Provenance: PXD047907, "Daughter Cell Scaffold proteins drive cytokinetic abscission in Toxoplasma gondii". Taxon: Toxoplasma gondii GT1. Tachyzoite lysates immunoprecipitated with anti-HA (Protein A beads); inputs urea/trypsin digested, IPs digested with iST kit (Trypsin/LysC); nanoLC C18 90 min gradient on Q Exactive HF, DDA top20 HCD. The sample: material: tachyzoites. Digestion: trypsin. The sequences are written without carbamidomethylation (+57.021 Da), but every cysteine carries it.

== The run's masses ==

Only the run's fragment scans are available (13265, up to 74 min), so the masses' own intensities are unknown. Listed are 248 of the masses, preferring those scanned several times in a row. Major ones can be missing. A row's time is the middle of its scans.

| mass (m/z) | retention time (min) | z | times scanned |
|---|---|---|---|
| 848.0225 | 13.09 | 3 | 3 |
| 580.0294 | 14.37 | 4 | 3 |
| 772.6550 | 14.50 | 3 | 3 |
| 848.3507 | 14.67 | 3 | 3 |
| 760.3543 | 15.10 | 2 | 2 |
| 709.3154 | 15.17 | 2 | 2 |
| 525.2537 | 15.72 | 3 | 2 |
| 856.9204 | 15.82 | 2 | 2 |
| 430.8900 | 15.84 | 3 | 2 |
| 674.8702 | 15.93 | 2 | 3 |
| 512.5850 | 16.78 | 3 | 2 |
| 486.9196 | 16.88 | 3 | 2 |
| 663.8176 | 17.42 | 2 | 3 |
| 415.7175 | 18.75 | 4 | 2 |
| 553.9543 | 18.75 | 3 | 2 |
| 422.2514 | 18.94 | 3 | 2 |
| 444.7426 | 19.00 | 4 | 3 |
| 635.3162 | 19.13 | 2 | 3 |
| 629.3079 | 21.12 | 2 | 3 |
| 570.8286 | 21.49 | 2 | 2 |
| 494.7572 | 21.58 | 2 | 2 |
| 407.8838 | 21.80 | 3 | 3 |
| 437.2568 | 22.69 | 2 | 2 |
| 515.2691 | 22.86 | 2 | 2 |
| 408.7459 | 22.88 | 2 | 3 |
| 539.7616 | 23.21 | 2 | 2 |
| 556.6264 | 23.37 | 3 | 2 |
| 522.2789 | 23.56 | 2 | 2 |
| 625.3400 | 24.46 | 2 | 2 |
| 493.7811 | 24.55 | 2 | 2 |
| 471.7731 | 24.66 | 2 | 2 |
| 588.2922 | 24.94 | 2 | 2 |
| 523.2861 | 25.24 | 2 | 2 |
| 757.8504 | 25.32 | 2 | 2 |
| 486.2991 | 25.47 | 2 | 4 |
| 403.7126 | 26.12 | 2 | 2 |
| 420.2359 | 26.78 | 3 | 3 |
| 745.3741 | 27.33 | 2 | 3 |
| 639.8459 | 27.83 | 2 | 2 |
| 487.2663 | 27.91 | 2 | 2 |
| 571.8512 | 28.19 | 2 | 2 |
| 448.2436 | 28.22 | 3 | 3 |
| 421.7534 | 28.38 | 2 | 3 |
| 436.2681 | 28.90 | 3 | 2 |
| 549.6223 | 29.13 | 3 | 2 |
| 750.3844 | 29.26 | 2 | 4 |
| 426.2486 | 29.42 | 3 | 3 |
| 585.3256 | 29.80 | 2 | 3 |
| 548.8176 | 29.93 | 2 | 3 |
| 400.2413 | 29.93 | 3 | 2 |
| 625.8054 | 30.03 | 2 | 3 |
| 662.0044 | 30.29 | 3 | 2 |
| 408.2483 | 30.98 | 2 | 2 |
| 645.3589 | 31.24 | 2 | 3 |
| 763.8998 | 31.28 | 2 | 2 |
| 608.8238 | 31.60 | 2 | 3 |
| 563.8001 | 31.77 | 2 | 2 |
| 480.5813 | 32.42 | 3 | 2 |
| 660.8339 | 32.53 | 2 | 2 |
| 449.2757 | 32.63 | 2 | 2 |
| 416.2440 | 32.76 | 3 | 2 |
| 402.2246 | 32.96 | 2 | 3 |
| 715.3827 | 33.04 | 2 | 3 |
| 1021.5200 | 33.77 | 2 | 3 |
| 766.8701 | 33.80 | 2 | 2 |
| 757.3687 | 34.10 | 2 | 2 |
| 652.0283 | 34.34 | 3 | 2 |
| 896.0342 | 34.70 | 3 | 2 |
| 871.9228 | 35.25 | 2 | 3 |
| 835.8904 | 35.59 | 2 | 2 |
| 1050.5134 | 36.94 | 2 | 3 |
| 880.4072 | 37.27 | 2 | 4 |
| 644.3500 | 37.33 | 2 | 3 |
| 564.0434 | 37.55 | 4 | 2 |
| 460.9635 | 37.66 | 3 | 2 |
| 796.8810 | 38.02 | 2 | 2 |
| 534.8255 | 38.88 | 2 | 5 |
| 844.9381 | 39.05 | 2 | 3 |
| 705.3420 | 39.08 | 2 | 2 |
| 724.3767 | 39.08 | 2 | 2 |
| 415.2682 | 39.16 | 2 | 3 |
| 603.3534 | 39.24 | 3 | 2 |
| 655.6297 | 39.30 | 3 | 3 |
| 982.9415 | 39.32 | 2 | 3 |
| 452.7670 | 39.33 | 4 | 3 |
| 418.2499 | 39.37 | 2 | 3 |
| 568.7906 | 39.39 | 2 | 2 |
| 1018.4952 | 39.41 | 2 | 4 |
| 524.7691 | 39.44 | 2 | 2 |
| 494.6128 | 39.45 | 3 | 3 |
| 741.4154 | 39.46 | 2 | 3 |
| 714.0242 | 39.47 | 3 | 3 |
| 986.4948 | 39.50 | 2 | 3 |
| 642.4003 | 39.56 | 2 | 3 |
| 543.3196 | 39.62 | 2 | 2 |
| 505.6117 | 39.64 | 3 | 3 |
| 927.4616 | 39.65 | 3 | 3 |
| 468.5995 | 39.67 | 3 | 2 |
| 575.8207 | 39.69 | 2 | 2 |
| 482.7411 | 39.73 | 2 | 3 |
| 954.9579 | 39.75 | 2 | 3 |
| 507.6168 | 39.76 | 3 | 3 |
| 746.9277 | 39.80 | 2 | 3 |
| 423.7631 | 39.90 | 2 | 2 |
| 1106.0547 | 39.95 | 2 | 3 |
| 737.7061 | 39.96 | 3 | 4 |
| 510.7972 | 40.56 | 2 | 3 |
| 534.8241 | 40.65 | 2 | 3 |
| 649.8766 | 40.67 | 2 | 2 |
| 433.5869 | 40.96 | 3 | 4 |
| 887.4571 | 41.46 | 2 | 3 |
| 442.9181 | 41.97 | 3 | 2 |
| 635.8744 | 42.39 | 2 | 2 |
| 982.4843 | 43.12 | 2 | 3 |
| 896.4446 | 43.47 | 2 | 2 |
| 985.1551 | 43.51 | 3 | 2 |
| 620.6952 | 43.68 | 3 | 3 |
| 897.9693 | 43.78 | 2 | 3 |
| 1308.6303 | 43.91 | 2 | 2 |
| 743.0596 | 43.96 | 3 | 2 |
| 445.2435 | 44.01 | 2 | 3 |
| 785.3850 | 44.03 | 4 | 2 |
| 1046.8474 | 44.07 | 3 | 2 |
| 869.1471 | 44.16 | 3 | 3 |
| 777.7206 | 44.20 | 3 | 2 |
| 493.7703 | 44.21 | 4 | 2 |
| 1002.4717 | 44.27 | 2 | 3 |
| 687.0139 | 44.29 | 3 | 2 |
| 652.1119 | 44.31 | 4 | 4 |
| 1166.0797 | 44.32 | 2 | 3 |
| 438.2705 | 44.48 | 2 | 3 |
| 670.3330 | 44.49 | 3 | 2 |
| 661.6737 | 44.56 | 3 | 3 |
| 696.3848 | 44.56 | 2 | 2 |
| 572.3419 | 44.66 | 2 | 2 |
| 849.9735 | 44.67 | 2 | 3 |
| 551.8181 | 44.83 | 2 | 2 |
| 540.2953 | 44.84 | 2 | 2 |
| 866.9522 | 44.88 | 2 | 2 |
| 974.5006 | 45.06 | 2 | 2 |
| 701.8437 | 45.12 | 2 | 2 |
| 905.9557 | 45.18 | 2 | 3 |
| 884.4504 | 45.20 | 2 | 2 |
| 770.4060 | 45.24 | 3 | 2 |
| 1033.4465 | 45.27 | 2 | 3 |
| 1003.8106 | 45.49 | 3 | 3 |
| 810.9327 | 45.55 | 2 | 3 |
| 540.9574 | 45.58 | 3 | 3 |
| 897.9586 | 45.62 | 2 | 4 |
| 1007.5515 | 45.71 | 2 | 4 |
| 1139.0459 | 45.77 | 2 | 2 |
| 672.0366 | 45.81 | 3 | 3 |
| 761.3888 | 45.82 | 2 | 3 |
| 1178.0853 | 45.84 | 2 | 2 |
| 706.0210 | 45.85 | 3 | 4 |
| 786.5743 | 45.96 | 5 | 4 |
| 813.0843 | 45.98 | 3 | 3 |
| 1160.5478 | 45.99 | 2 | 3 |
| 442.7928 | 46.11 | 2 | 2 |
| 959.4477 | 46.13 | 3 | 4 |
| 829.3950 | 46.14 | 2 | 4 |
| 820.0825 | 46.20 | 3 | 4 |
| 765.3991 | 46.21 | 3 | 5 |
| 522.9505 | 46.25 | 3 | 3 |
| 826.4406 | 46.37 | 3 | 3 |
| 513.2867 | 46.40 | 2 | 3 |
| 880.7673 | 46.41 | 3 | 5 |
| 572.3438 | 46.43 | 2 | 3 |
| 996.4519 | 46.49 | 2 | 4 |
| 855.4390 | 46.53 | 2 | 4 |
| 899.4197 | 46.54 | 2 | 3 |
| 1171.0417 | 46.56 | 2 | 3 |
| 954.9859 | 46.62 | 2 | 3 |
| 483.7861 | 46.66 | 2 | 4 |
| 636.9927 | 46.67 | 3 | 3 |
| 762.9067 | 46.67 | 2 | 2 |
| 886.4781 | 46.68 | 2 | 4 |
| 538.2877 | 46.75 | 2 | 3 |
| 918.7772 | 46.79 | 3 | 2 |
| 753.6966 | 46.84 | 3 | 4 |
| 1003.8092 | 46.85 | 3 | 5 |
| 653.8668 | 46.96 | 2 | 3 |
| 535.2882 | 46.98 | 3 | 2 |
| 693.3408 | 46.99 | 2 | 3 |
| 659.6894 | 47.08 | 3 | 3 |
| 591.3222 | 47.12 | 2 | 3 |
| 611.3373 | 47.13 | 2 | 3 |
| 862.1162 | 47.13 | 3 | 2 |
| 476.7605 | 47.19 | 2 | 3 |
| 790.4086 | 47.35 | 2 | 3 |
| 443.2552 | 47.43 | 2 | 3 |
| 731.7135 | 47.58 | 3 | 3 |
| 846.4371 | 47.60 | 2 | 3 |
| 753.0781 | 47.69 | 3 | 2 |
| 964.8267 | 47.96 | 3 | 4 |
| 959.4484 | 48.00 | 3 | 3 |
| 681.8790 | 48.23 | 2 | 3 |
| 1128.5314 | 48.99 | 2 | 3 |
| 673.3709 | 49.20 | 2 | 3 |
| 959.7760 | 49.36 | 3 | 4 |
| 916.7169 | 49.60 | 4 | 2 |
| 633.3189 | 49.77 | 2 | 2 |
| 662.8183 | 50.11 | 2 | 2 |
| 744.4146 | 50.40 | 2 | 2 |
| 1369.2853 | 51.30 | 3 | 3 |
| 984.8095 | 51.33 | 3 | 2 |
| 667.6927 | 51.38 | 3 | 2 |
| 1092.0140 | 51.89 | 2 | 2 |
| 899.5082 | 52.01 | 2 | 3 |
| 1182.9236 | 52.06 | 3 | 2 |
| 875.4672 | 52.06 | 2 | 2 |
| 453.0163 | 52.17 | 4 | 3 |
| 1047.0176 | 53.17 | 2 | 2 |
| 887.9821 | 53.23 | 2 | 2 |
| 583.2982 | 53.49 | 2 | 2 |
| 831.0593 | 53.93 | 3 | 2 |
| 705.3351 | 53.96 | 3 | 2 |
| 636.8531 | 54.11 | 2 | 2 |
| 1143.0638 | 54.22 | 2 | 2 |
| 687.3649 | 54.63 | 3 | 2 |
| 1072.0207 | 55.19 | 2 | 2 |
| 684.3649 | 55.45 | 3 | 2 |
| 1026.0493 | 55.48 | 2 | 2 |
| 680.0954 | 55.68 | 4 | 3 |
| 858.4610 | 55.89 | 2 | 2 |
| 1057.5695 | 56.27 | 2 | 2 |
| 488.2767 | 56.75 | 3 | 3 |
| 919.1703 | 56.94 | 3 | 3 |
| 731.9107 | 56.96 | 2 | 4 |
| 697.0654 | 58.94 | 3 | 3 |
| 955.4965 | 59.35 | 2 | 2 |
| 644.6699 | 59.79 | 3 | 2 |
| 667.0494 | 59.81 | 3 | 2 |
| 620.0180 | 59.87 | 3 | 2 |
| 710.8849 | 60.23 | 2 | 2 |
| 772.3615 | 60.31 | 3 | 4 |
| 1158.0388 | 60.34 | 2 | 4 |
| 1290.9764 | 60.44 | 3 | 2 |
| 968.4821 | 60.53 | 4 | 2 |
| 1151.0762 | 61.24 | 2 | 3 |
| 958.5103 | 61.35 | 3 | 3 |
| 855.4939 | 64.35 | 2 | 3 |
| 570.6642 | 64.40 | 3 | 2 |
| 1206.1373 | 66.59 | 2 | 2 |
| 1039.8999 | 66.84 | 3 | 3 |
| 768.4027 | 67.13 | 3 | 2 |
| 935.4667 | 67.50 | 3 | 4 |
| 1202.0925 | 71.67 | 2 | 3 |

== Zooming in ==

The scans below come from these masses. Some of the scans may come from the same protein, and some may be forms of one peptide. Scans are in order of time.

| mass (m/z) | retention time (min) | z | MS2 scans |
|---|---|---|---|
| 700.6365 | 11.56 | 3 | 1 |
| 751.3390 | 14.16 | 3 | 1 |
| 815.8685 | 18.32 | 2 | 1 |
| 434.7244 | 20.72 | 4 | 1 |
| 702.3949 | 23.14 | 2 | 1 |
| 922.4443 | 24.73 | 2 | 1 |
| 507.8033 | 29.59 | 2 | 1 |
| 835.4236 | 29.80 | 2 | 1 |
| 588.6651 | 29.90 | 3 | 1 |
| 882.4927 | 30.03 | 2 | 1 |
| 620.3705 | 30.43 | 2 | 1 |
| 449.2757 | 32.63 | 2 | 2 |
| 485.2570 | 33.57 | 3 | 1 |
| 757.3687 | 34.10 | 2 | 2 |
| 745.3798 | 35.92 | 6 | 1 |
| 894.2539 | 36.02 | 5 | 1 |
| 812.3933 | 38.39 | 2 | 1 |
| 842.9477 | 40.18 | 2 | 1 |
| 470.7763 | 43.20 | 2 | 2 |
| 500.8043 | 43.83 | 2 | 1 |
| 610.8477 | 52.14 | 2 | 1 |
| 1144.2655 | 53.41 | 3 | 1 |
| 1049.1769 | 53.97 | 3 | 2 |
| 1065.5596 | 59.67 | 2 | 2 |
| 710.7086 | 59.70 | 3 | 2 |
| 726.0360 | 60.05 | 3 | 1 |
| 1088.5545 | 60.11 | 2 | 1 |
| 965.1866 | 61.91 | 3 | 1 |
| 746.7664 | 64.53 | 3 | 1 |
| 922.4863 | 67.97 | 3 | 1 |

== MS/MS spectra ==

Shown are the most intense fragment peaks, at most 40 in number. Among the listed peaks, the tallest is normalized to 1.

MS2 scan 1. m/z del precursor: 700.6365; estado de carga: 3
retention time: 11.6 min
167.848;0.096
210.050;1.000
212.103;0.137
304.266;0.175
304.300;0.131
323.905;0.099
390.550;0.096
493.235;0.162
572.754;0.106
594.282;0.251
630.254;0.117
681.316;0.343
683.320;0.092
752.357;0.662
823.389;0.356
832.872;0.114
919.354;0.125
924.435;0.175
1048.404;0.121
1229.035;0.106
Likeliest peptide: GADSKTDEDEQTAASTSGSSR
Confidence: fairly high
Protein: Transmembrane protein (TGGT1_253370, S7ULP2)
Assignments:
- 493.24: y5
- 594.28: y6
- 630.25: b12-H2O++
- 681.32: y7
- 752.36: y8
- 823.39: y9
- 919.35: b9
- 924.44: y10
- 1048.40: b10

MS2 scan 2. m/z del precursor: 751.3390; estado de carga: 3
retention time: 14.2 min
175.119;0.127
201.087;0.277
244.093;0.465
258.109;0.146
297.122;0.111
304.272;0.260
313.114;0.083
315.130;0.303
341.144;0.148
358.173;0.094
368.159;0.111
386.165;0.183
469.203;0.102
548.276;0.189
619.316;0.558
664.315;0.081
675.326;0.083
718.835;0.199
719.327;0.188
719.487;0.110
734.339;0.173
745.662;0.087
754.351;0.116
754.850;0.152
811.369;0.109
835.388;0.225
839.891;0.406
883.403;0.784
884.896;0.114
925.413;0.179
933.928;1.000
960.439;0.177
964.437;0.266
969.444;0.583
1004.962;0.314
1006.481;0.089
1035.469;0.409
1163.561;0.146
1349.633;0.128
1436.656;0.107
Likeliest peptide: GGEAATSGNASGEKAETDAGSQTR
Confidence: high
Protein: Protein phosphatase 2C domain-containing protein (TGGT1_208500, A0A125YSH7)
Assignments:
- 175.12: y1
- 201.09: internal EA
- 244.09: b3
- 258.11: internal GEA
- 297.12: b4-H2O
- 315.13: b4
- 358.17: a5
- 368.16: b5-H2O
- 386.17: b5
- 469.20: b6-H2O
- 548.28: y5
- 619.32: y6
- 675.33: y13++
- 718.84: y14++
- 734.34: y7
- 745.66: p-NH3+++
- 754.35: y15++
- 754.85: y15++ 13C
- 811.37: y16++
- 835.39: y8
- 839.89: y17++
- 883.40: y18++
- 925.41: y19-NH3++
- 933.93: y19++
- 960.44: y20-H2O++
- 964.44: y9
- 969.44: y20++
- 1004.96: y21++
- 1035.47: y10
- 1163.56: y11
- 1349.63: y13
- 1436.66: y14

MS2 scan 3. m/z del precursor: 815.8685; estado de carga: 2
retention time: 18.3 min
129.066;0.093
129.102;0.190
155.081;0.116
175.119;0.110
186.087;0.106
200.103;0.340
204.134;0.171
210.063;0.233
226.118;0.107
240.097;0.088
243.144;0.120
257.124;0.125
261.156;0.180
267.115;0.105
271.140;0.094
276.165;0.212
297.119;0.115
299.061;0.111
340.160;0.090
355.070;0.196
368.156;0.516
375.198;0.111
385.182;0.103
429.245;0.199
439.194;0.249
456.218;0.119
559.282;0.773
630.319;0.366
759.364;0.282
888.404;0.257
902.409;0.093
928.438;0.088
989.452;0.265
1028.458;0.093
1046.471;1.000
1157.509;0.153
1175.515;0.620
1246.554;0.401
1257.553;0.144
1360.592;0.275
Likeliest peptide: GAAANAEGTEEAPGETR
Confidence: high
Protein: NEDD8-activating enzyme E1 catalytic subunit (TGGT1_264880, S7UFR9)
Assignments:
- 129.07: b2
- 155.08: internal PG
- 175.12: y1
- 186.09: internal AN
- 200.10: b3
- 226.12: internal APG
- 243.14: a4
- 257.12: internal AAN
- 271.14: b4
- 276.17: y2
- 368.16: b5-NH3
- 385.18: b5
- 439.19: b6-NH3
- 456.22: b6
- 559.28: y5
- 630.32: y6
- 759.36: y7
- 888.40: y8
- 989.45: y9
- 1028.46: y10-H2O
- 1046.47: y10
- 1157.51: y11-H2O
- 1175.52: y11
- 1246.55: y12
- 1360.59: y13

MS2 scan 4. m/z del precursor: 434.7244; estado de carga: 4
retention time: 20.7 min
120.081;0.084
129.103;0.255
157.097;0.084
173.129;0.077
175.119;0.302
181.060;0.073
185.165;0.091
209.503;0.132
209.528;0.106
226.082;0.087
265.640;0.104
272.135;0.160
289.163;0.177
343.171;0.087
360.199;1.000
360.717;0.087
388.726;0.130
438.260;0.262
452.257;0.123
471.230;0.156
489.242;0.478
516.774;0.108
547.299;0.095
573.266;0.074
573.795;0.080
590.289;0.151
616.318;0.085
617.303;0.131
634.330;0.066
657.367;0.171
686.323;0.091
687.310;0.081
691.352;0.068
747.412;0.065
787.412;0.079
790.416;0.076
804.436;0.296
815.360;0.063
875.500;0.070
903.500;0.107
Likeliest peptide: KRFDSIGVENTEANR
Confidence: high
Protein: Fructose-bisphosphate aldolase 1 (ald-1, Q8I8I2)
Assignments:
- 120.08: imm(F)
- 129.10: internal GV-CO
- 157.10: internal GV
- 175.12: y1
- 265.64: b4-NH3++
- 272.14: y2-NH3
- 289.16: y2
- 343.17: y3-NH3
- 360.20: y3
- 452.26: b8++
- 471.23: y4-H2O
- 489.24: y4
- 516.77: b9++
- 547.30: b4
- 573.27: y5-NH3
- 573.80: b10++
- 590.29: y5
- 616.32: b5-H2O
- 617.30: b5-NH3
- 634.33: b5
- 686.32: y6-H2O
- 687.31: y6-NH3
- 747.41: b6
- 787.41: b7-NH3
- 804.44: b7
- 815.36: y7-H2O
- 903.50: b8

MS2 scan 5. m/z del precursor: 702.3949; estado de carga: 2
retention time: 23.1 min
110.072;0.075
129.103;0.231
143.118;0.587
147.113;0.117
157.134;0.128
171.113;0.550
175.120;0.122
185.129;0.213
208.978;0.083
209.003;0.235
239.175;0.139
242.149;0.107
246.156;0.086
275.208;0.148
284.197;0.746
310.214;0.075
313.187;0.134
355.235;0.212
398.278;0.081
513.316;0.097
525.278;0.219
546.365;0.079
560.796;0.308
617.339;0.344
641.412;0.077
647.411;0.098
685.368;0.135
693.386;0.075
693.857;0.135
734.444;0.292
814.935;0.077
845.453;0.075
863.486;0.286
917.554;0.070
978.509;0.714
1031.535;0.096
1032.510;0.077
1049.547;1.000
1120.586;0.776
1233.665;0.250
Likeliest peptide: GILAADESTGTIKK
Confidence: high
Protein: Fructose-bisphosphate aldolase 1 (ald-1, Q8I8I2)
Assignments:
- 129.10: y1-H2O
- 143.12: a2
- 147.11: y1
- 157.13: internal LA-CO
- 171.11: b2
- 185.13: internal LA
- 275.21: y2
- 284.20: b3
- 355.24: b4
- 525.28: y10++
- 546.37: y5
- 560.80: y11++
- 617.34: y12++
- 647.41: y6
- 693.39: p-H2O++
- 734.44: y7
- 863.49: y8
- 978.51: y9
- 1031.54: y10-H2O
- 1049.55: y10
- 1120.59: y11
- 1233.67: y12

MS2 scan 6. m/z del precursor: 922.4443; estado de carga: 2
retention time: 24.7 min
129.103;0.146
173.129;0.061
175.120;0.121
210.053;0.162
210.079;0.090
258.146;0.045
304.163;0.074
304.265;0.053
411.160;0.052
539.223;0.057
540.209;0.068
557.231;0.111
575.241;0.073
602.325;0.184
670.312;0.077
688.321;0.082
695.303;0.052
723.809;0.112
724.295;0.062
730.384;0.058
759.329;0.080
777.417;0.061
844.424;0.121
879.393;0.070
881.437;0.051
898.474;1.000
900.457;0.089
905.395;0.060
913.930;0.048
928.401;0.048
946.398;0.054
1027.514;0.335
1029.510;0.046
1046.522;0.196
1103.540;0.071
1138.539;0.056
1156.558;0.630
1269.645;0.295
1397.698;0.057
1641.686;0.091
Likeliest peptide: TSGGGSQIEEPAQGQIER
Confidence: high
Protein: N(6)-L-threonylcarbamoyladenine synthase (TGGT1_202310, S7UUY1)
Assignments:
- 175.12: y1
- 304.16: y2
- 557.23: b7-H2O
- 575.24: b7
- 602.33: y5
- 670.31: b8-H2O
- 688.32: b8
- 730.38: y6
- 881.44: y8-NH3
- 898.47: y8
- 913.93: p-NH3++
- 928.40: b10-H2O
- 1027.51: y9
- 1138.54: y10-H2O
- 1156.56: y10
- 1269.65: y11
- 1397.70: y12

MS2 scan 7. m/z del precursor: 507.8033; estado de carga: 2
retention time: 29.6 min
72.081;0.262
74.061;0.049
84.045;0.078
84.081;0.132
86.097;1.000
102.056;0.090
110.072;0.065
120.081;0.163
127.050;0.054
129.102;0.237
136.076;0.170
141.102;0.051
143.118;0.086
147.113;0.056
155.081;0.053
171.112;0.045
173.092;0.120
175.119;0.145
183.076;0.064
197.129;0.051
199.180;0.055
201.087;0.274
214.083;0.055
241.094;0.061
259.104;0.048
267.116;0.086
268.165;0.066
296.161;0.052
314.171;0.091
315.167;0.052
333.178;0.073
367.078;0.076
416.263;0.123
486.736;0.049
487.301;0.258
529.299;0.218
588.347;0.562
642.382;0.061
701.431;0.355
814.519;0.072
Likeliest peptide: EAILTAAAVR
Confidence: high
Protein: WD domain, G-beta repeat-containing protein (TGGT1_310310, S7W167)
Assignments:
- 72.08: imm(V)
- 74.06: imm(T)
- 84.05: imm(E-H2O)
- 86.10: imm(L/I)
- 102.06: a1
- 143.12: internal AV-CO
- 171.11: internal AV
- 173.09: a2
- 175.12: y1
- 183.08: b2-H2O
- 201.09: b2
- 296.16: b3-H2O
- 314.17: b3
- 315.17: internal TAAA
- 416.26: y4
- 487.30: y5
- 588.35: y6
- 701.43: y7
- 814.52: y8

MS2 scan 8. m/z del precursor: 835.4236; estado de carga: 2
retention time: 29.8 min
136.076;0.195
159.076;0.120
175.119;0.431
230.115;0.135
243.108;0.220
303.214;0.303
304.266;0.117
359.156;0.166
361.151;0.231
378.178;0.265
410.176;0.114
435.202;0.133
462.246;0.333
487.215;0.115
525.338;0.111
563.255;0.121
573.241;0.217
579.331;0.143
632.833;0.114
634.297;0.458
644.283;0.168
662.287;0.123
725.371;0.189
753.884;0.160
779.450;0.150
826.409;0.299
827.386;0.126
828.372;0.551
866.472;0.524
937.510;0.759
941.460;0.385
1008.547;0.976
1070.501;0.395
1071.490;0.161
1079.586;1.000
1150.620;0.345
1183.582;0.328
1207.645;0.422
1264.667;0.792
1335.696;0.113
Likeliest peptide: YGGGAGGAAAASSLFEKR
Confidence: high
Protein: a variant or close relative of Fructose-bisphosphate aldolase 1 (ald-1, Q8I8I2)
Assignments:
- 136.08: imm(Y)
- 159.08: internal AS
- 175.12: y1
- 230.12: internal AAS
- 243.11: internal GGGA
- 303.21: y2
- 573.24: b8-H2O
- 579.33: y4
- 632.83: y13++
- 634.30: a9
- 644.28: b9-H2O
- 662.29: b9
- 725.37: y16++
- 753.88: y17++
- 779.45: y6
- 826.41: p-H2O++
- 866.47: y7
- 937.51: y8
- 1008.55: y9
- 1079.59: y10
- 1150.62: y11
- 1207.65: y12
- 1264.67: y13
- 1335.70: y14

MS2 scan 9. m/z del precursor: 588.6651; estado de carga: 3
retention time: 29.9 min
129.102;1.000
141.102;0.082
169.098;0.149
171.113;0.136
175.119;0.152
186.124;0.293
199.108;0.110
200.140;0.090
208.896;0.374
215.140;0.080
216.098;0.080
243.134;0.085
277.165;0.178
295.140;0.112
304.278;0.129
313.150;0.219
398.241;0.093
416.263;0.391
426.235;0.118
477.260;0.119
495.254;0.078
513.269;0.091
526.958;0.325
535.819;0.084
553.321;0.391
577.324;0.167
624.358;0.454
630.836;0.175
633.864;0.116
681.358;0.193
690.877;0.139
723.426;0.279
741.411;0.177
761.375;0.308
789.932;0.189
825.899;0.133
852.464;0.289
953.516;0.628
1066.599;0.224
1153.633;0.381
Likeliest peptide: GKPTNLSITEVAHGLAR
Confidence: high
Protein: Fructose-bisphosphate aldolase 1 (ald-1, Q8I8I2)
Assignments:
- 169.10: b2-NH3
- 171.11: internal VA
- 175.12: y1
- 186.12: b2
- 199.11: internal PT
- 215.14: internal IT
- 216.10: internal TN
- 277.17: y5++
- 295.14: internal PTN-H2O
- 313.15: internal PTN
- 416.26: y4
- 426.24: internal PTNL
- 477.26: y9++
- 513.27: internal PTNLS
- 526.96: y15+++
- 553.32: y5
- 577.32: y11++
- 624.36: y6
- 633.86: y12++
- 681.36: b7-NH3
- 690.88: y13++
- 723.43: y7
- 741.41: y14++
- 789.93: y15++
- 852.46: y8
- 953.52: y9
- 1066.60: y10
- 1153.63: y11

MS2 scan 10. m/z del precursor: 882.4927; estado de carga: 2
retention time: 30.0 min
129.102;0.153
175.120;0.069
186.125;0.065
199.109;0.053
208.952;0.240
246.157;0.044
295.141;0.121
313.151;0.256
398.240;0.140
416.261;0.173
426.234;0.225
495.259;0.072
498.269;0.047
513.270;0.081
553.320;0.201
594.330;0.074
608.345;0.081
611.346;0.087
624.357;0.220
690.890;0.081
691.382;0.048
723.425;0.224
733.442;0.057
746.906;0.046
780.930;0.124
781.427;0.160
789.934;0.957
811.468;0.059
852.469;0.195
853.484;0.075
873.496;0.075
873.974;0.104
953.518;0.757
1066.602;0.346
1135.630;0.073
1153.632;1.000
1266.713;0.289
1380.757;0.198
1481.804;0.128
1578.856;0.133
Same neutral mass as scan 9, in a different charge state and at about the same time. The peaks in common include scan 9's y6, y7, y8, y9, y10, y11, y13++ and y15++.
Likeliest peptide: GKPTNLSITEVAHGLAR
Confidence: high
Protein: Fructose-bisphosphate aldolase 1 (ald-1, Q8I8I2)
Assignments:
- 175.12: y1
- 186.13: b2
- 199.11: internal PT
- 246.16: y2
- 295.14: internal PTN-H2O
- 313.15: internal PTN
- 416.26: y4
- 426.23: internal PTNL
- 498.27: b5
- 513.27: internal PTNLS
- 553.32: y5
- 594.33: b6-NH3
- 611.35: b6
- 624.36: y6
- 690.89: y13++
- 723.43: y7
- 780.93: y15-H2O++
- 781.43: y15-NH3++
- 789.93: y15++
- 811.47: b8
- 852.47: y8
- 873.97: p-NH3++
- 953.52: y9
- 1066.60: y10
- 1135.63: y11-H2O
- 1153.63: y11
- 1266.71: y12
- 1380.76: y13
- 1481.80: y14
- 1578.86: y15

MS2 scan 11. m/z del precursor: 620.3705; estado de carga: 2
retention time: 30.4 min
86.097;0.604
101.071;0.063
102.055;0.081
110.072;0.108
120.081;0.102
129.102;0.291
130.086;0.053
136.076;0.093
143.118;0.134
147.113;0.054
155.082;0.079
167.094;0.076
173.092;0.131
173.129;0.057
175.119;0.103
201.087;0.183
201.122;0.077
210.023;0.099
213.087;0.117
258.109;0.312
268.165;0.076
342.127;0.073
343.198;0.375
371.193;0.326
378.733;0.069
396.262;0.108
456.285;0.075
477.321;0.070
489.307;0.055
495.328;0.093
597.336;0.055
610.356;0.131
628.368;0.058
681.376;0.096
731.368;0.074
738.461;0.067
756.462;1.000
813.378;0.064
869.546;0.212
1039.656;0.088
Likeliest peptide: AEGIIPGIKVDK
Confidence: high
Protein: Fructose-bisphosphate aldolase 1 (ald-1, Q8I8I2)
Assignments:
- 86.10: imm(L/I)
- 102.06: imm(E)
- 129.10: y1-H2O
- 130.09: y1-NH3
- 147.11: y1
- 155.08: internal PG
- 173.09: a2
- 201.09: b2
- 258.11: b3
- 268.17: internal IPG
- 343.20: y3-H2O
- 371.19: b4
- 378.73: y7++
- 396.26: internal PGIK
- 456.29: internal IKVD
- 489.31: y4
- 495.33: internal PGIKV
- 610.36: internal PGIKVD
- 756.46: y7
- 869.55: y8
- 1039.66: y10

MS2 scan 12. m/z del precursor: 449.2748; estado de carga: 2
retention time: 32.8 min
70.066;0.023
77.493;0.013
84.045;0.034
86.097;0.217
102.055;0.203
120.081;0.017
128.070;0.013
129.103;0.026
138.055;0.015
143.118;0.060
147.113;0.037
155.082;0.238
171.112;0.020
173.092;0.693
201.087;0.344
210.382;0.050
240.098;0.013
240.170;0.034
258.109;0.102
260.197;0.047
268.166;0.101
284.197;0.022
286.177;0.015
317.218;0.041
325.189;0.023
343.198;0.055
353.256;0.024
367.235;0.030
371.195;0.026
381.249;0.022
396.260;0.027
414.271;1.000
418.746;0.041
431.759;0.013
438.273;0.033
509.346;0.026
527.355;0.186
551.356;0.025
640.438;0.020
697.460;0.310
Against scan 11, this peptide measures about 342.19 Da lighter. Recurring here: that scan's b2, b3, b4 and y1. Shifted by that mass: scan 11's y7 to 414.27 (y4 here), y8 to 527.36 (y5 here), y10 to 697.46 (y7 here).
Likeliest peptide: AEGIIPGIK
Confidence: high
Protein: Fructose-bisphosphate aldolase 1 (ald-1, Q8I8I2)
Assignments:
- 70.07: imm(P)
- 84.05: imm(E-H2O)
- 86.10: imm(L/I)
- 102.06: imm(E)
- 129.10: y1-H2O
- 143.12: internal GI-CO
- 147.11: y1
- 155.08: internal PG
- 171.11: internal GI
- 173.09: a2
- 201.09: b2
- 240.10: b3-H2O
- 258.11: b3
- 260.20: y2
- 268.17: internal IPG
- 284.20: internal GII
- 317.22: y3
- 343.20: a4
- 371.20: b4
- 381.25: internal GIIP
- 396.26: y4-H2O
- 414.27: y4
- 527.36: y5
- 640.44: y6
- 697.46: y7

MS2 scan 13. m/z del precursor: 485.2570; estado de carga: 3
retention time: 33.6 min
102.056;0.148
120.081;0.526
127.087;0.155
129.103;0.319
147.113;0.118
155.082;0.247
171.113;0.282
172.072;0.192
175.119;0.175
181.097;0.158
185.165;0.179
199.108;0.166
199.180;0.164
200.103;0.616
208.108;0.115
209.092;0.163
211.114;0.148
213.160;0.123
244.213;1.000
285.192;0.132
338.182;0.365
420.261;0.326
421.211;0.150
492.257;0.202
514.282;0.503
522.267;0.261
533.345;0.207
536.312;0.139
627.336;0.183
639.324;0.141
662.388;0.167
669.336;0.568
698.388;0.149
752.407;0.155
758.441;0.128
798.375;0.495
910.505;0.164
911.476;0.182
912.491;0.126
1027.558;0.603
Likeliest peptide: GPTADVTALAFHPR via the M+1 peak
Confidence: very low
Other possibilities: EPLHELHLSHNK (very low)
The evidence is split between these peptides.
Protein: WD domain, G-beta repeat-containing protein (TGGT1_310310, S7W167), if the peptide is right
Assignments (top candidate):
- 120.08: imm(F)
- 127.09: a2
- 155.08: b2
- 175.12: y1
- 627.34: y5
- 912.49: y8

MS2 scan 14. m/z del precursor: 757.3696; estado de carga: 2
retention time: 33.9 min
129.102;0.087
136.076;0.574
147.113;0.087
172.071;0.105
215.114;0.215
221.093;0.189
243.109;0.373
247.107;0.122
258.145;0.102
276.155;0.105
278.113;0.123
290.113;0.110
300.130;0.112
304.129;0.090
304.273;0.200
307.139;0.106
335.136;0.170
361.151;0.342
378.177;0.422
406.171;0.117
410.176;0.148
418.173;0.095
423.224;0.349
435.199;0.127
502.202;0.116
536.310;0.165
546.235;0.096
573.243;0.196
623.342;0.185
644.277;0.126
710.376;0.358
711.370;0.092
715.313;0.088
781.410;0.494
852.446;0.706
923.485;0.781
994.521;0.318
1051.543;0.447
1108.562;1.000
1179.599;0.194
Compared with scan 8, this peptide measures about 156.11 Da lighter. Shifted by that mass: scan 8's y4 to 423.22 (y3 here), y6 to 623.34 (y5 here), y7 to 710.38 (y6 here), y8 to 781.41 (y7 here), y9 to 852.45 (y8 here).
Likeliest peptide: YGGGAGGAAAASSLFEK
Confidence: high
Protein: a variant or close relative of Fructose-bisphosphate aldolase 1 (ald-1, Q8I8I2)
Assignments:
- 129.10: y1-H2O
- 136.08: imm(Y)
- 147.11: y1
- 172.07: internal GGG
- 221.09: b2
- 243.11: internal GGGA
- 258.15: y2-H2O
- 276.16: y2
- 278.11: b3
- 307.14: a4
- 335.14: b4
- 378.18: a5
- 406.17: b5
- 423.22: y3
- 502.20: b7-H2O
- 536.31: y4
- 573.24: b8-H2O
- 623.34: y5
- 644.28: b9-H2O
- 710.38: y6
- 715.31: b10-H2O
- 781.41: y7
- 852.45: y8
- 923.49: y9
- 994.52: y10
- 1051.54: y11
- 1108.56: y12
- 1179.60: y13

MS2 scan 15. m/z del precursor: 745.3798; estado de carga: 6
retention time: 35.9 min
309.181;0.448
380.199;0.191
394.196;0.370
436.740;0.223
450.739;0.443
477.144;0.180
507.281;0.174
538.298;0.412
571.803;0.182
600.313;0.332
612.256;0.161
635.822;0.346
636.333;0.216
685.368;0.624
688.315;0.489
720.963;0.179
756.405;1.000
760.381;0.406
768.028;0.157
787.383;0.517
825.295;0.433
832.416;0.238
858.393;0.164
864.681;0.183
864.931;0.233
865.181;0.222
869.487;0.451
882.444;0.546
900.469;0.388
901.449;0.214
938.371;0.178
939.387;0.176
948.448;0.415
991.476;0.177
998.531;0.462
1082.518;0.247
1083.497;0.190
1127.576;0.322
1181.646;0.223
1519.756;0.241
Likeliest peptide: ALNDHHVLLEGALLKPNMVTHGSDCPKPASHEEIAFYTVR
Confidence: fairly high
Protein: Fructose-bisphosphate aldolase 1 (ald-1, Q8I8I2)
Assignments:
- 394.20: b7++
- 450.74: b8++
- 507.28: b9++
- 538.30: y4
- 571.80: b10++
- 600.31: b11++
- 685.37: y5
- 688.32: b6
- 756.41: y6
- 760.38: y13++
- 787.38: b7
- 869.49: y7
- 900.47: b8
- 948.45: y25+++
- 998.53: y8
- 1082.52: y19++
- 1127.58: y9
- 1519.76: y13

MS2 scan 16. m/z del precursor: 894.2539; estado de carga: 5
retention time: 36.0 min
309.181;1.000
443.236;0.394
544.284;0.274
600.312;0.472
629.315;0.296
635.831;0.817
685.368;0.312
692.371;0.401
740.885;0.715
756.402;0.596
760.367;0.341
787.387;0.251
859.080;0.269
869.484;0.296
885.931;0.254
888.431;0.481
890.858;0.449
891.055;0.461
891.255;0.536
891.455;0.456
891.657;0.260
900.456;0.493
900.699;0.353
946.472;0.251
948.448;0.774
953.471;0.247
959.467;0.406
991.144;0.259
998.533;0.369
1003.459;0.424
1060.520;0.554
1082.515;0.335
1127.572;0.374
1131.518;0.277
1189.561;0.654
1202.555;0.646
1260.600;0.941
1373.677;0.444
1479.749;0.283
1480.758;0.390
The same neutral mass as scan 15, at another charge and at about the same time. The peaks in common include that scan's b11++, y5, y6, y7, y8, y9, y19++ and y25+++.
Likeliest peptide: ALNDHHVLLEGALLKPNMVTHGSDCPKPASHEEIAFYTVR
Confidence: fairly high
Protein: Fructose-bisphosphate aldolase 1 (ald-1, Q8I8I2)
Assignments:
- 600.31: b11++
- 635.83: b12++
- 685.37: y5
- 692.37: b13++
- 756.40: y6
- 787.39: b7
- 869.48: y7
- 890.86: p-NH3^5
- 891.06: p-NH3^5 13C
- 891.26: p-NH3^5 13C2
- 891.46: p-NH3^5 13C3
- 948.45: y25+++
- 991.14: y26+++
- 998.53: y8
- 1082.52: y19++
- 1127.57: y9

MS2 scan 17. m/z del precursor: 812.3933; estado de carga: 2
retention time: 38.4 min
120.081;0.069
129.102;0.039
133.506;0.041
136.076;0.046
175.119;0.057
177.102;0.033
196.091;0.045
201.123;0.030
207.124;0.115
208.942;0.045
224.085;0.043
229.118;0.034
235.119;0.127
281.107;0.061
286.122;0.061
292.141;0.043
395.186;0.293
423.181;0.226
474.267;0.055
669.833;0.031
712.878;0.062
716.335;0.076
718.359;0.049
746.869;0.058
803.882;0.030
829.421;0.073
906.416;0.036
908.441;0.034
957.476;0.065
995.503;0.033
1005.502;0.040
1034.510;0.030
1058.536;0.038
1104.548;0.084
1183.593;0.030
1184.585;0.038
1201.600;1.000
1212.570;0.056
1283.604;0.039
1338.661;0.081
Likeliest peptide: MGPHPFQLSFSYGR
Confidence: high
Protein: Fructose-bisphosphate aldolase 1 (ald-1, Q8I8I2)
Assignments:
- 120.08: imm(F)
- 136.08: imm(Y)
- 175.12: y1
- 201.12: internal LS
- 207.12: internal PH-CO
- 235.12: internal PH
- 286.12: b3
- 292.14: internal GPH
- 395.19: a4
- 423.18: b4
- 669.83: y11++
- 716.34: y6
- 718.36: y12++
- 746.87: y13++
- 803.88: p-NH3++
- 829.42: y7
- 908.44: b8
- 957.48: y8
- 1104.55: y9
- 1183.59: y10-H2O
- 1201.60: y10
- 1338.66: y11

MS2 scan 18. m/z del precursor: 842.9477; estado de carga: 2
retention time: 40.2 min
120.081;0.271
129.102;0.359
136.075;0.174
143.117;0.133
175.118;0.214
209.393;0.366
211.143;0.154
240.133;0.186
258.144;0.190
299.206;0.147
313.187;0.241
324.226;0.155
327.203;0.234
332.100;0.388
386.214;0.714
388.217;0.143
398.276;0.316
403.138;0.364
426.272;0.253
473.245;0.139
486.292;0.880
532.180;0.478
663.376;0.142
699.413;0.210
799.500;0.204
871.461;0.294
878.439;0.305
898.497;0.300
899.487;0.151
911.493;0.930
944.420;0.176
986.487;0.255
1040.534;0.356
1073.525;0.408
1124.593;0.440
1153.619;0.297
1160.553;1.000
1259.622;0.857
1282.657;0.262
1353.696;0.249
Likeliest peptide: VGVGIVSSDGDILSNPR
Confidence: high
Protein: N(6)-L-threonylcarbamoyladenine synthase (TGGT1_202310, S7UUY1)
Assignments:
- 129.10: a2
- 175.12: y1
- 313.19: b4
- 327.20: internal GVGI
- 386.21: y3
- 398.28: a5
- 426.27: b5
- 473.25: y4
- 699.41: b8
- 871.46: b10
- 986.49: b11
- 1073.53: y10
- 1160.55: y11
- 1259.62: y12

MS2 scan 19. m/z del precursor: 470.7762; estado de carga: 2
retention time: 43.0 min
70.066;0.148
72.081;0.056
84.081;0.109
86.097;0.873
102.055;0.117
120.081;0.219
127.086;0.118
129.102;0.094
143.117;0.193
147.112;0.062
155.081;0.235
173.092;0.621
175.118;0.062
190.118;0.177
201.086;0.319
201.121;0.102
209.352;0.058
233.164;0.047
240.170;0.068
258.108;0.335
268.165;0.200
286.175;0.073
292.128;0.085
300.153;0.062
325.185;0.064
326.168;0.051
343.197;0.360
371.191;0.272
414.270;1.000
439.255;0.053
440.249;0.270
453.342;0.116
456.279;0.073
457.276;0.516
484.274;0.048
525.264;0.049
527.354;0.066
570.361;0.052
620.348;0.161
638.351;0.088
Likeliest peptide: NEGIIPGIK
Confidence: fairly high
Protein: a variant or close relative of Fructose-bisphosphate aldolase 1 (ald-1, Q8I8I2)
Assignments:
- 70.07: imm(P)
- 84.08: imm(K-NH3)
- 86.10: imm(L/I)
- 102.06: imm(E)
- 129.10: y1-H2O
- 147.11: y1
- 268.17: internal IPG
- 300.15: internal EGI
- 414.27: y4
- 527.35: y5

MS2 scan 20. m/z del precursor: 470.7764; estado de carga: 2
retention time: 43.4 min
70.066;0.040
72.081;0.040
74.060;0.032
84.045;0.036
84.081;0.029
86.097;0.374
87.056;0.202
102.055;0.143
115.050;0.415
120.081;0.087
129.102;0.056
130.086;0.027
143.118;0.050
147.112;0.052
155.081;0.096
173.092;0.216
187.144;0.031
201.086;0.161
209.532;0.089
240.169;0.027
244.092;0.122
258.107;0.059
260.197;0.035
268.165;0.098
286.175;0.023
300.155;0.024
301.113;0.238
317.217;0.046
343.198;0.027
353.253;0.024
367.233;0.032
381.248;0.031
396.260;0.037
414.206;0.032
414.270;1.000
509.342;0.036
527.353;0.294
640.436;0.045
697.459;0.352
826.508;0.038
The same precursor as scan 19 and at about the same time. The peaks in common include that scan's y1, y4 and y5.
Likeliest peptide: NEGIIPGIK
Confidence: high
Protein: a variant or close relative of Fructose-bisphosphate aldolase 1 (ald-1, Q8I8I2)
Assignments:
- 70.07: imm(P)
- 84.05: imm(E-H2O)
- 84.08: imm(K-NH3)
- 86.10: imm(L/I)
- 87.06: a1
- 102.06: imm(E)
- 129.10: y1-H2O
- 130.09: y1-NH3
- 147.11: y1
- 155.08: internal PG
- 244.09: b2
- 260.20: y2
- 268.17: internal IPG
- 300.16: internal EGI
- 301.11: b3
- 317.22: y3
- 381.25: internal GIIP
- 396.26: y4-H2O
- 414.27: y4
- 527.35: y5
- 640.44: y6
- 697.46: y7
- 826.51: y8

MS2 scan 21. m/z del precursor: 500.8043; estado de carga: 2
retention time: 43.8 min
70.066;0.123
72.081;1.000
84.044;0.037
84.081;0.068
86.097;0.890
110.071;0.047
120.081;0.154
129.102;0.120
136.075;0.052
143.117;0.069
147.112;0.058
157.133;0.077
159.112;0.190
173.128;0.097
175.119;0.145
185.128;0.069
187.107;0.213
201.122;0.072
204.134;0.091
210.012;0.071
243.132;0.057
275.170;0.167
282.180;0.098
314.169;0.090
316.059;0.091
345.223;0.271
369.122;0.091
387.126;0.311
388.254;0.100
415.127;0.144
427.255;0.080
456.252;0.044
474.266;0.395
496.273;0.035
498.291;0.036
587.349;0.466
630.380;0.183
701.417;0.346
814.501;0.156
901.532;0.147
Likeliest peptide: VSLAELLAGK
Confidence: high
Protein: Dynactin subunit 4 (TGGT1_316240, S7UM62)
Assignments:
- 72.08: imm(V)
- 84.04: imm(E-H2O)
- 84.08: imm(K-NH3)
- 86.10: imm(L/I)
- 129.10: y1-H2O
- 147.11: y1
- 157.13: internal LA-CO
- 159.11: a2
- 173.13: internal SL-CO
- 185.13: internal LA
- 187.11: b2
- 201.12: internal SL
- 204.13: y2
- 243.13: internal EL
- 275.17: y3
- 282.18: b3-H2O
- 314.17: internal LAE
- 388.25: y4
- 427.26: internal LAEL
- 630.38: y6
- 701.42: y7
- 814.50: y8
- 901.53: y9

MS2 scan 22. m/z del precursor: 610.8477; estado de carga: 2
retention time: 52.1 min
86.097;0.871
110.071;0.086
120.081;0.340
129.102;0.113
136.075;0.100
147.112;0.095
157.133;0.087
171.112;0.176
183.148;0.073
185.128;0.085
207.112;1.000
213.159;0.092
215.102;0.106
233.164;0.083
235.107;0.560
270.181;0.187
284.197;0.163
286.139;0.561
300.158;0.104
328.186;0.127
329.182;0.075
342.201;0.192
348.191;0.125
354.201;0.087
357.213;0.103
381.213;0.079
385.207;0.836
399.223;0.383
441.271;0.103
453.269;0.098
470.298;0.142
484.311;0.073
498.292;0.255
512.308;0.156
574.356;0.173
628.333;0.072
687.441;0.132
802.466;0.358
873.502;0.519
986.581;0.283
Likeliest peptide: SFLADLSQLVK
Confidence: high
Protein: Sec1 family protein (TGGT1_271060, A0A125YXG6)
Assignments:
- 86.10: imm(L/I)
- 120.08: imm(F)
- 129.10: y1-H2O
- 147.11: y1
- 157.13: internal LA-CO
- 185.13: internal LA
- 207.11: a2
- 213.16: internal LV
- 235.11: b2
- 329.18: internal LSQ
- 348.19: b3
- 470.30: y4-NH3
- 574.36: y5
- 687.44: y6
- 802.47: y7
- 873.50: y8
- 986.58: y9

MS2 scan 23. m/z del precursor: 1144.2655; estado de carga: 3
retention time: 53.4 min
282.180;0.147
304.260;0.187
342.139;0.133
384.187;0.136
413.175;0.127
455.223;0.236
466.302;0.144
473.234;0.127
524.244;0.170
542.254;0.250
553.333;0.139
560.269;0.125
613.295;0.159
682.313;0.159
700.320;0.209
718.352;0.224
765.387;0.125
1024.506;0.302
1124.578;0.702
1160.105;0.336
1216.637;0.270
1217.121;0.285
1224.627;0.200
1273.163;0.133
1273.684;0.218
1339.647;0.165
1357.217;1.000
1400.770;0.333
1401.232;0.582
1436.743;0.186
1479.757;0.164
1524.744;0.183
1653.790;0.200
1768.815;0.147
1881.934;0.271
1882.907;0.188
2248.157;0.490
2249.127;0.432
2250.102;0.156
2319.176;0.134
Likeliest peptide: SLSGGASASPALLAPVAVLDEGKDTVSATAFSLDGR
Confidence: fairly high
Protein: WD domain, G-beta repeat-containing protein (TGGT1_310310, S7W167)
Assignments:
- 282.18: internal PAL
- 384.19: b5-H2O
- 455.22: b6-H2O
- 466.30: internal PALLA
- 473.23: b6
- 542.25: b7-H2O
- 560.27: b7
- 613.30: b8-H2O
- 700.32: b9-H2O
- 765.39: y7
- 1024.51: y10
- 1124.58: y22++
- 1160.11: y23++
- 1216.64: y24++
- 1224.63: y12
- 1273.16: y25++
- 1339.65: y13
- 1357.22: y27++
- 1479.76: y30++
- 1524.74: y15
- 1653.79: y16
- 1768.82: y17
- 1881.93: y18
- 2248.16: y22
- 2319.18: y23

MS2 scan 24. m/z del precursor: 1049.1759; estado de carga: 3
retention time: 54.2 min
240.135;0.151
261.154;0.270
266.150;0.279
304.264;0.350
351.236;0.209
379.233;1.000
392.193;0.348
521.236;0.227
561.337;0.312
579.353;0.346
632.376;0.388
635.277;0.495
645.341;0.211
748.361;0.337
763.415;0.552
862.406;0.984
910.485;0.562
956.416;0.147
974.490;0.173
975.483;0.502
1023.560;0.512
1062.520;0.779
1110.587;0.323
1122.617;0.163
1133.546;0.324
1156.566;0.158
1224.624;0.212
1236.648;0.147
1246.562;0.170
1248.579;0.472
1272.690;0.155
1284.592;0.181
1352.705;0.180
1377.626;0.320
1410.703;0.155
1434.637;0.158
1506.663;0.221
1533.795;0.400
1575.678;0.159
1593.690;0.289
Likeliest peptide: TVPPALPGVMFLSGGQSEEDASLNLNEMNK
Confidence: high
Protein: Fructose-bisphosphate aldolase 1 (ald-1, Q8I8I2)
Assignments:
- 261.15: y2
- 266.15: internal PPA
- 379.23: internal PPAL
- 392.19: y3
- 521.24: y4
- 561.34: b6-H2O
- 579.35: b6
- 635.28: y5
- 645.34: internal PGVMFL
- 748.36: y6
- 862.41: y7
- 975.48: y8
- 1062.52: y9
- 1110.59: b11
- 1133.55: y10
- 1248.58: y11
- 1377.63: y12
- 1506.66: y13
- 1575.68: y14-H2O
- 1593.69: y14

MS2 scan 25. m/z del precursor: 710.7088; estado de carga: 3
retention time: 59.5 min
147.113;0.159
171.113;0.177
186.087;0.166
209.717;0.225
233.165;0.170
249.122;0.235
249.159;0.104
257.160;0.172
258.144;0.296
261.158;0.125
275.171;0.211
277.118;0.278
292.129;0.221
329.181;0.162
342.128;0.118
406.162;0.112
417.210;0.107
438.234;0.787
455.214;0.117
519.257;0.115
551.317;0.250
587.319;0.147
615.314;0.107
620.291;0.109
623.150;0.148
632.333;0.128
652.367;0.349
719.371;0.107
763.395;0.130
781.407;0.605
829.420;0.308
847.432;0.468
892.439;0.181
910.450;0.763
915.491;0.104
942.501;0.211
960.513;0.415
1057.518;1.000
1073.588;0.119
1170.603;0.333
Likeliest peptide: GLGQYISGAILFEETLYQK
Confidence: high
Protein: Fructose-bisphosphate aldolase 1 (ald-1, Q8I8I2)
Assignments:
- 147.11: y1
- 171.11: b2
- 186.09: internal GQ
- 233.17: internal LF-CO
- 249.12: internal FE-CO
- 257.16: y2-H2O
- 258.14: y2-NH3
- 261.16: internal LF
- 275.17: y2
- 277.12: internal FE
- 292.13: internal QY
- 329.18: internal ISGA
- 406.16: internal FEE
- 438.23: y3
- 519.26: b5
- 551.32: y4
- 615.31: b6-NH3
- 632.33: b6
- 652.37: y5
- 719.37: b7
- 763.40: y6-H2O
- 781.41: y6
- 829.42: b9-H2O
- 847.43: b9
- 892.44: y7-H2O
- 910.45: y7
- 942.50: b10-H2O
- 960.51: b10
- 1057.52: y8
- 1073.59: b11
- 1170.60: y9

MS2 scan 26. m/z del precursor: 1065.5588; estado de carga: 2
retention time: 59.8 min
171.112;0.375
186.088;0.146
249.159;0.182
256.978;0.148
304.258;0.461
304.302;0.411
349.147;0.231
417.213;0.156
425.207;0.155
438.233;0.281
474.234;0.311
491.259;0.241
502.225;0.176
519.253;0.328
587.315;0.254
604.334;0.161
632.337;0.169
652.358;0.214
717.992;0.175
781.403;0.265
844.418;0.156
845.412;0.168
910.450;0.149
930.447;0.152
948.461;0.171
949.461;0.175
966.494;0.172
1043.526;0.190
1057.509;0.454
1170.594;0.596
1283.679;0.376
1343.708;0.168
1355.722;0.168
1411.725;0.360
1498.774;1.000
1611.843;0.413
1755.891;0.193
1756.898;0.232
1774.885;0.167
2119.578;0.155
The same neutral mass as scan 25, at another charge and at about the same time. The peaks in common include that scan's b5, b6, y3, y5, y6, y7, y8 and y9.
Likeliest peptide: GLGQYISGAILFEETLYQK
Confidence: high
Protein: Fructose-bisphosphate aldolase 1 (ald-1, Q8I8I2)
Assignments:
- 171.11: b2
- 186.09: internal GQ
- 349.15: internal GQY
- 438.23: y3
- 491.26: a5
- 502.23: b5-NH3
- 519.25: b5
- 632.34: b6
- 652.36: y5
- 781.40: y6
- 910.45: y7
- 1057.51: y8
- 1170.59: y9
- 1283.68: y10
- 1411.73: y12
- 1498.77: y13
- 1611.84: y14
- 1756.90: y15-H2O
- 1774.89: y15

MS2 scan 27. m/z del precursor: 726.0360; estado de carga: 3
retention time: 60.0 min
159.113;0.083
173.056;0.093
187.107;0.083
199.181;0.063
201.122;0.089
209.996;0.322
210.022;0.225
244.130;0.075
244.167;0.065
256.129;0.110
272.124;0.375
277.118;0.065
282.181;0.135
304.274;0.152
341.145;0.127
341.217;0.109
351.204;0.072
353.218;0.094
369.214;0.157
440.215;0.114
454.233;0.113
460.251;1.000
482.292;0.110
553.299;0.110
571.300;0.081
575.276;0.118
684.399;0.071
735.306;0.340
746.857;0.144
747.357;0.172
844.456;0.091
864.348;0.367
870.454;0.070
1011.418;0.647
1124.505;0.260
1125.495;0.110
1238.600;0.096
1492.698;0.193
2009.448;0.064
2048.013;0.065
Likeliest peptide: DGVLSVLPGTLLFECDPTSR
Confidence: high
Protein: Transmembrane protein (TGGT1_253370, S7ULP2)
Assignments:
- 159.11: internal SV-CO
- 173.06: b2
- 187.11: internal SV
- 201.12: internal LS
- 244.13: a3
- 256.13: internal PGT
- 272.12: b3
- 277.12: internal FE
- 369.21: internal LPGT
- 454.23: b5-H2O
- 460.25: y4
- 553.30: b6-H2O
- 575.28: y5
- 684.40: b7
- 735.31: y6
- 746.86: y13++
- 747.36: y13++ 13C
- 864.35: y7
- 1011.42: y8
- 1124.51: y9
- 1492.70: y13

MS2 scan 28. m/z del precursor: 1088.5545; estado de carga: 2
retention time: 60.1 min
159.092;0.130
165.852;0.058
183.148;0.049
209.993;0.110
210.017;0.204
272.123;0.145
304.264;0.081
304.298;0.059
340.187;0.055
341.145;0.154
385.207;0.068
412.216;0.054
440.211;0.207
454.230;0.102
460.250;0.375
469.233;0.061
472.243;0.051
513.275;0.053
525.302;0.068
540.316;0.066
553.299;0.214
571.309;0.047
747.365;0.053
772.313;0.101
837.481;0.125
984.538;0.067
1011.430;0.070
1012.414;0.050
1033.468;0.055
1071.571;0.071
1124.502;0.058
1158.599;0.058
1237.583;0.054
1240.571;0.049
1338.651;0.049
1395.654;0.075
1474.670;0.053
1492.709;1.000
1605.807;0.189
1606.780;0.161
The same neutral mass as scan 27, at another charge and at about the same time. Shared peaks include that scan's b3, y4, y8, y9 and y13.
Likeliest peptide: DGVLSVLPGTLLFECDPTSR
Confidence: high
Protein: Transmembrane protein (TGGT1_253370, S7ULP2)
Assignments:
- 272.12: b3
- 385.21: b4
- 454.23: b5-H2O
- 460.25: y4
- 472.24: b5
- 553.30: b6-H2O
- 571.31: b6
- 1011.43: y8
- 1124.50: y9
- 1237.58: y10
- 1338.65: y11
- 1395.65: y12
- 1492.71: y13
- 1605.81: y14

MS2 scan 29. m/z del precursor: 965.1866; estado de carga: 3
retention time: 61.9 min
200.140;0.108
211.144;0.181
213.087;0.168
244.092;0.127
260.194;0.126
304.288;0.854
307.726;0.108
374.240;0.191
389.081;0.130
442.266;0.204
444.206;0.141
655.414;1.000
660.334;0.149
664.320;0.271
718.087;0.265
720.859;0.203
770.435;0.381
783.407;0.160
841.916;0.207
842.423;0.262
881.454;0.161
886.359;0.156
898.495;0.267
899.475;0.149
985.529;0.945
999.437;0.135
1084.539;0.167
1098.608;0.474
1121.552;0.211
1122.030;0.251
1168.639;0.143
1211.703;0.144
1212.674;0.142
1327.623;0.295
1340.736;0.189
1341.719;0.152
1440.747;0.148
Likeliest peptide: KVVDPDETSLQDLLELLSQDPALNLK
Confidence: high
Protein: NEDD8-activating enzyme E1 catalytic subunit (TGGT1_264880, S7UFR9)
Assignments:
- 211.14: b2-NH3
- 213.09: internal DP
- 244.09: internal QD
- 260.19: y2
- 374.24: y3
- 442.27: b4
- 444.21: internal SLQD
- 655.41: y6
- 664.32: b12++
- 720.86: b13++
- 770.44: y7
- 841.92: b15++
- 842.42: b15++ 13C
- 898.50: y8
- 985.53: y9
- 1084.54: b10
- 1098.61: y10
- 1211.70: y11
- 1327.62: b12
- 1340.74: y12
- 1440.75: b13

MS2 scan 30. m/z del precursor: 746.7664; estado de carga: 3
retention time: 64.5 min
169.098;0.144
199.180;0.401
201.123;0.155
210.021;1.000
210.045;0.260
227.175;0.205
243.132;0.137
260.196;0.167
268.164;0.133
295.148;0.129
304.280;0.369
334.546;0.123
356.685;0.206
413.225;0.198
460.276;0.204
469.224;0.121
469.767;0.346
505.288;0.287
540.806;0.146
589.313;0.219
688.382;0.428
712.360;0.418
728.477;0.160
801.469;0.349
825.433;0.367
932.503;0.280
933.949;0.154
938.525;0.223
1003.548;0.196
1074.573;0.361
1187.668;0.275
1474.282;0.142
Likeliest peptide: IIPAVASTNAIIAAMLVEEALK
Confidence: high
Protein: NEDD8-activating enzyme E1 catalytic subunit (TGGT1_264880, S7UFR9)
Assignments:
- 199.18: a2
- 227.18: b2
- 260.20: y2
- 268.16: internal PAV
- 460.28: y4
- 589.31: y5
- 688.38: y6
- 801.47: y7
- 932.50: y8
- 938.53: b10
- 1003.55: y9
- 1074.57: y10
- 1187.67: y11

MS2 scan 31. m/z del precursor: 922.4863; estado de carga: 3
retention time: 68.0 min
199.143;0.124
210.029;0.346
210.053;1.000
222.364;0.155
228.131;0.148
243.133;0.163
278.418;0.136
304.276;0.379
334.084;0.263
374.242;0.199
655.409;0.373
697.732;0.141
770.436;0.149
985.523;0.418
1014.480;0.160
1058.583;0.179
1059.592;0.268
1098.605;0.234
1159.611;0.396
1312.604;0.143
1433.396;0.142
Against scan 29, the neutral mass is about 128.10 Da lighter. Shared peaks include that scan's y3, y6, y7, y9 and y10.
Likeliest peptide: VVDPDETSLQDLLELLSQDPALNLK
Confidence: fairly high
Protein: NEDD8-activating enzyme E1 catalytic subunit (TGGT1_264880, S7UFR9)
Assignments:
- 199.14: b2
- 374.24: y3
- 655.41: y6
- 770.44: y7
- 985.52: y9
- 1098.61: y10
- 1312.60: b12

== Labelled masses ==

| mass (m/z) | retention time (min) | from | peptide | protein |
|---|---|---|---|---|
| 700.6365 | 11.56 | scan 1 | GADSKTDEDEQTAASTSGSSR | Transmembrane protein (S7ULP2) |
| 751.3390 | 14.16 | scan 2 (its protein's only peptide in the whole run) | GGEAATSGNASGEKAETDAGSQTR | Protein phosphatase 2C domain-containing protein (A0A125YSH7) (rests on one peptide) |
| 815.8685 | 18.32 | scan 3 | GAAANAEGTEEAPGETR | NEDD8-activating enzyme E1 catalytic subunit (S7UFR9) |
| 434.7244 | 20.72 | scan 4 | KRFDSIGVENTEANR | ald-1 |
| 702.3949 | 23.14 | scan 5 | GILAADESTGTIKK | ald-1 |
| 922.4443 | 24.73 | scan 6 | TSGGGSQIEEPAQGQIER | N(6)-L-threonylcarbamoyladenine synthase (S7UUY1) |
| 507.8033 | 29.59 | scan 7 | EAILTAAAVR | WD domain, G-beta repeat-containing protein (S7W167) |
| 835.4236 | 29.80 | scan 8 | YGGGAGGAAAASSLFEKR | a variant or close relative of ald-1 |
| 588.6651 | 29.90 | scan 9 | GKPTNLSITEVAHGLAR | ald-1 |
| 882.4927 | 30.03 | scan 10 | GKPTNLSITEVAHGLAR | ald-1 |
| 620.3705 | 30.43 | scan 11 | AEGIIPGIKVDK | ald-1 |
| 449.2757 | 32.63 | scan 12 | AEGIIPGIK | ald-1 |
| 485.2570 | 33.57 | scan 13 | GPTADVTALAFHPR via the M+1 peak (only a guess) | WD domain, G-beta repeat-containing protein (S7W167), if the peptide is right |
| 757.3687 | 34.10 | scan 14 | YGGGAGGAAAASSLFEK | a variant or close relative of ald-1 |
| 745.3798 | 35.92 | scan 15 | ALNDHHVLLEGALLKPNMVTHGSDCPKPASHEEIAFYTVR | ald-1 |
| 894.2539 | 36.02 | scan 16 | ALNDHHVLLEGALLKPNMVTHGSDCPKPASHEEIAFYTVR | ald-1 |
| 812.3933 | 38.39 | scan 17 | MGPHPFQLSFSYGR | ald-1 |
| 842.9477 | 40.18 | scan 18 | VGVGIVSSDGDILSNPR | N(6)-L-threonylcarbamoyladenine synthase (S7UUY1) |
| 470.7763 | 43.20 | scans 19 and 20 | NEGIIPGIK | a variant or close relative of ald-1 |
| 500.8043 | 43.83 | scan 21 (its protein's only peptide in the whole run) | VSLAELLAGK | Dynactin subunit 4 (S7UM62) (rests on one peptide) |
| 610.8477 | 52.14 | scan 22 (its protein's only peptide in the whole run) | SFLADLSQLVK | Sec1 family protein (A0A125YXG6) (rests on one peptide) |
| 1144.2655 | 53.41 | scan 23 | SLSGGASASPALLAPVAVLDEGKDTVSATAFSLDGR | WD domain, G-beta repeat-containing protein (S7W167) |
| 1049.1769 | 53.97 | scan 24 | TVPPALPGVMFLSGGQSEEDASLNLNEMNK | ald-1 |
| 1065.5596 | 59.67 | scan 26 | GLGQYISGAILFEETLYQK | ald-1 |
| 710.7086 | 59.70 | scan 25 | GLGQYISGAILFEETLYQK | ald-1 |
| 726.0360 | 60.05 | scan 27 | DGVLSVLPGTLLFECDPTSR | Transmembrane protein (S7ULP2) |
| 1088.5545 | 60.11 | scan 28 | DGVLSVLPGTLLFECDPTSR | Transmembrane protein (S7ULP2) |
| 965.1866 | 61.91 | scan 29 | KVVDPDETSLQDLLELLSQDPALNLK | NEDD8-activating enzyme E1 catalytic subunit (S7UFR9) |
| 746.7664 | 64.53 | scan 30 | IIPAVASTNAIIAAMLVEEALK | NEDD8-activating enzyme E1 catalytic subunit (S7UFR9) |
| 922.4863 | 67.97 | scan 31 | VVDPDETSLQDLLELLSQDPALNLK | NEDD8-activating enzyme E1 catalytic subunit (S7UFR9) |

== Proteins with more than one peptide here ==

- Scans 1, 27 and 28: 2 peptides of Transmembrane protein (TGGT1_253370, S7ULP2). These scans cover residues 83-102 and 1268-1288 of its 1981 residues.
- Scans 3, 29, 30 and 31: 4 peptides of NEDD8-activating enzyme E1 catalytic subunit (TGGT1_264880, S7UFR9). These scans cover residues 299-320, 428-444 and 495-520 of its 589 residues.
- Scans 4, 5, 8, 9, 10, 11, 12, 14, 15, 16, 17, 19, 20, 24, 25 and 26: 12 peptides of Fructose-bisphosphate aldolase 1 (ald-1, Q8I8I2) or of its close relatives.
- Scans 6 and 18: 2 peptides of N(6)-L-threonylcarbamoyladenine synthase (TGGT1_202310, S7UUY1). These scans cover residues 41-57 and 231-248 of its 580 residues.
- Scans 7 and 23: 2 peptides of WD domain, G-beta repeat-containing protein (TGGT1_310310, S7W167). These scans cover residues 185-220 and 532-541 of its 733 residues. Scan 13 may belong here too.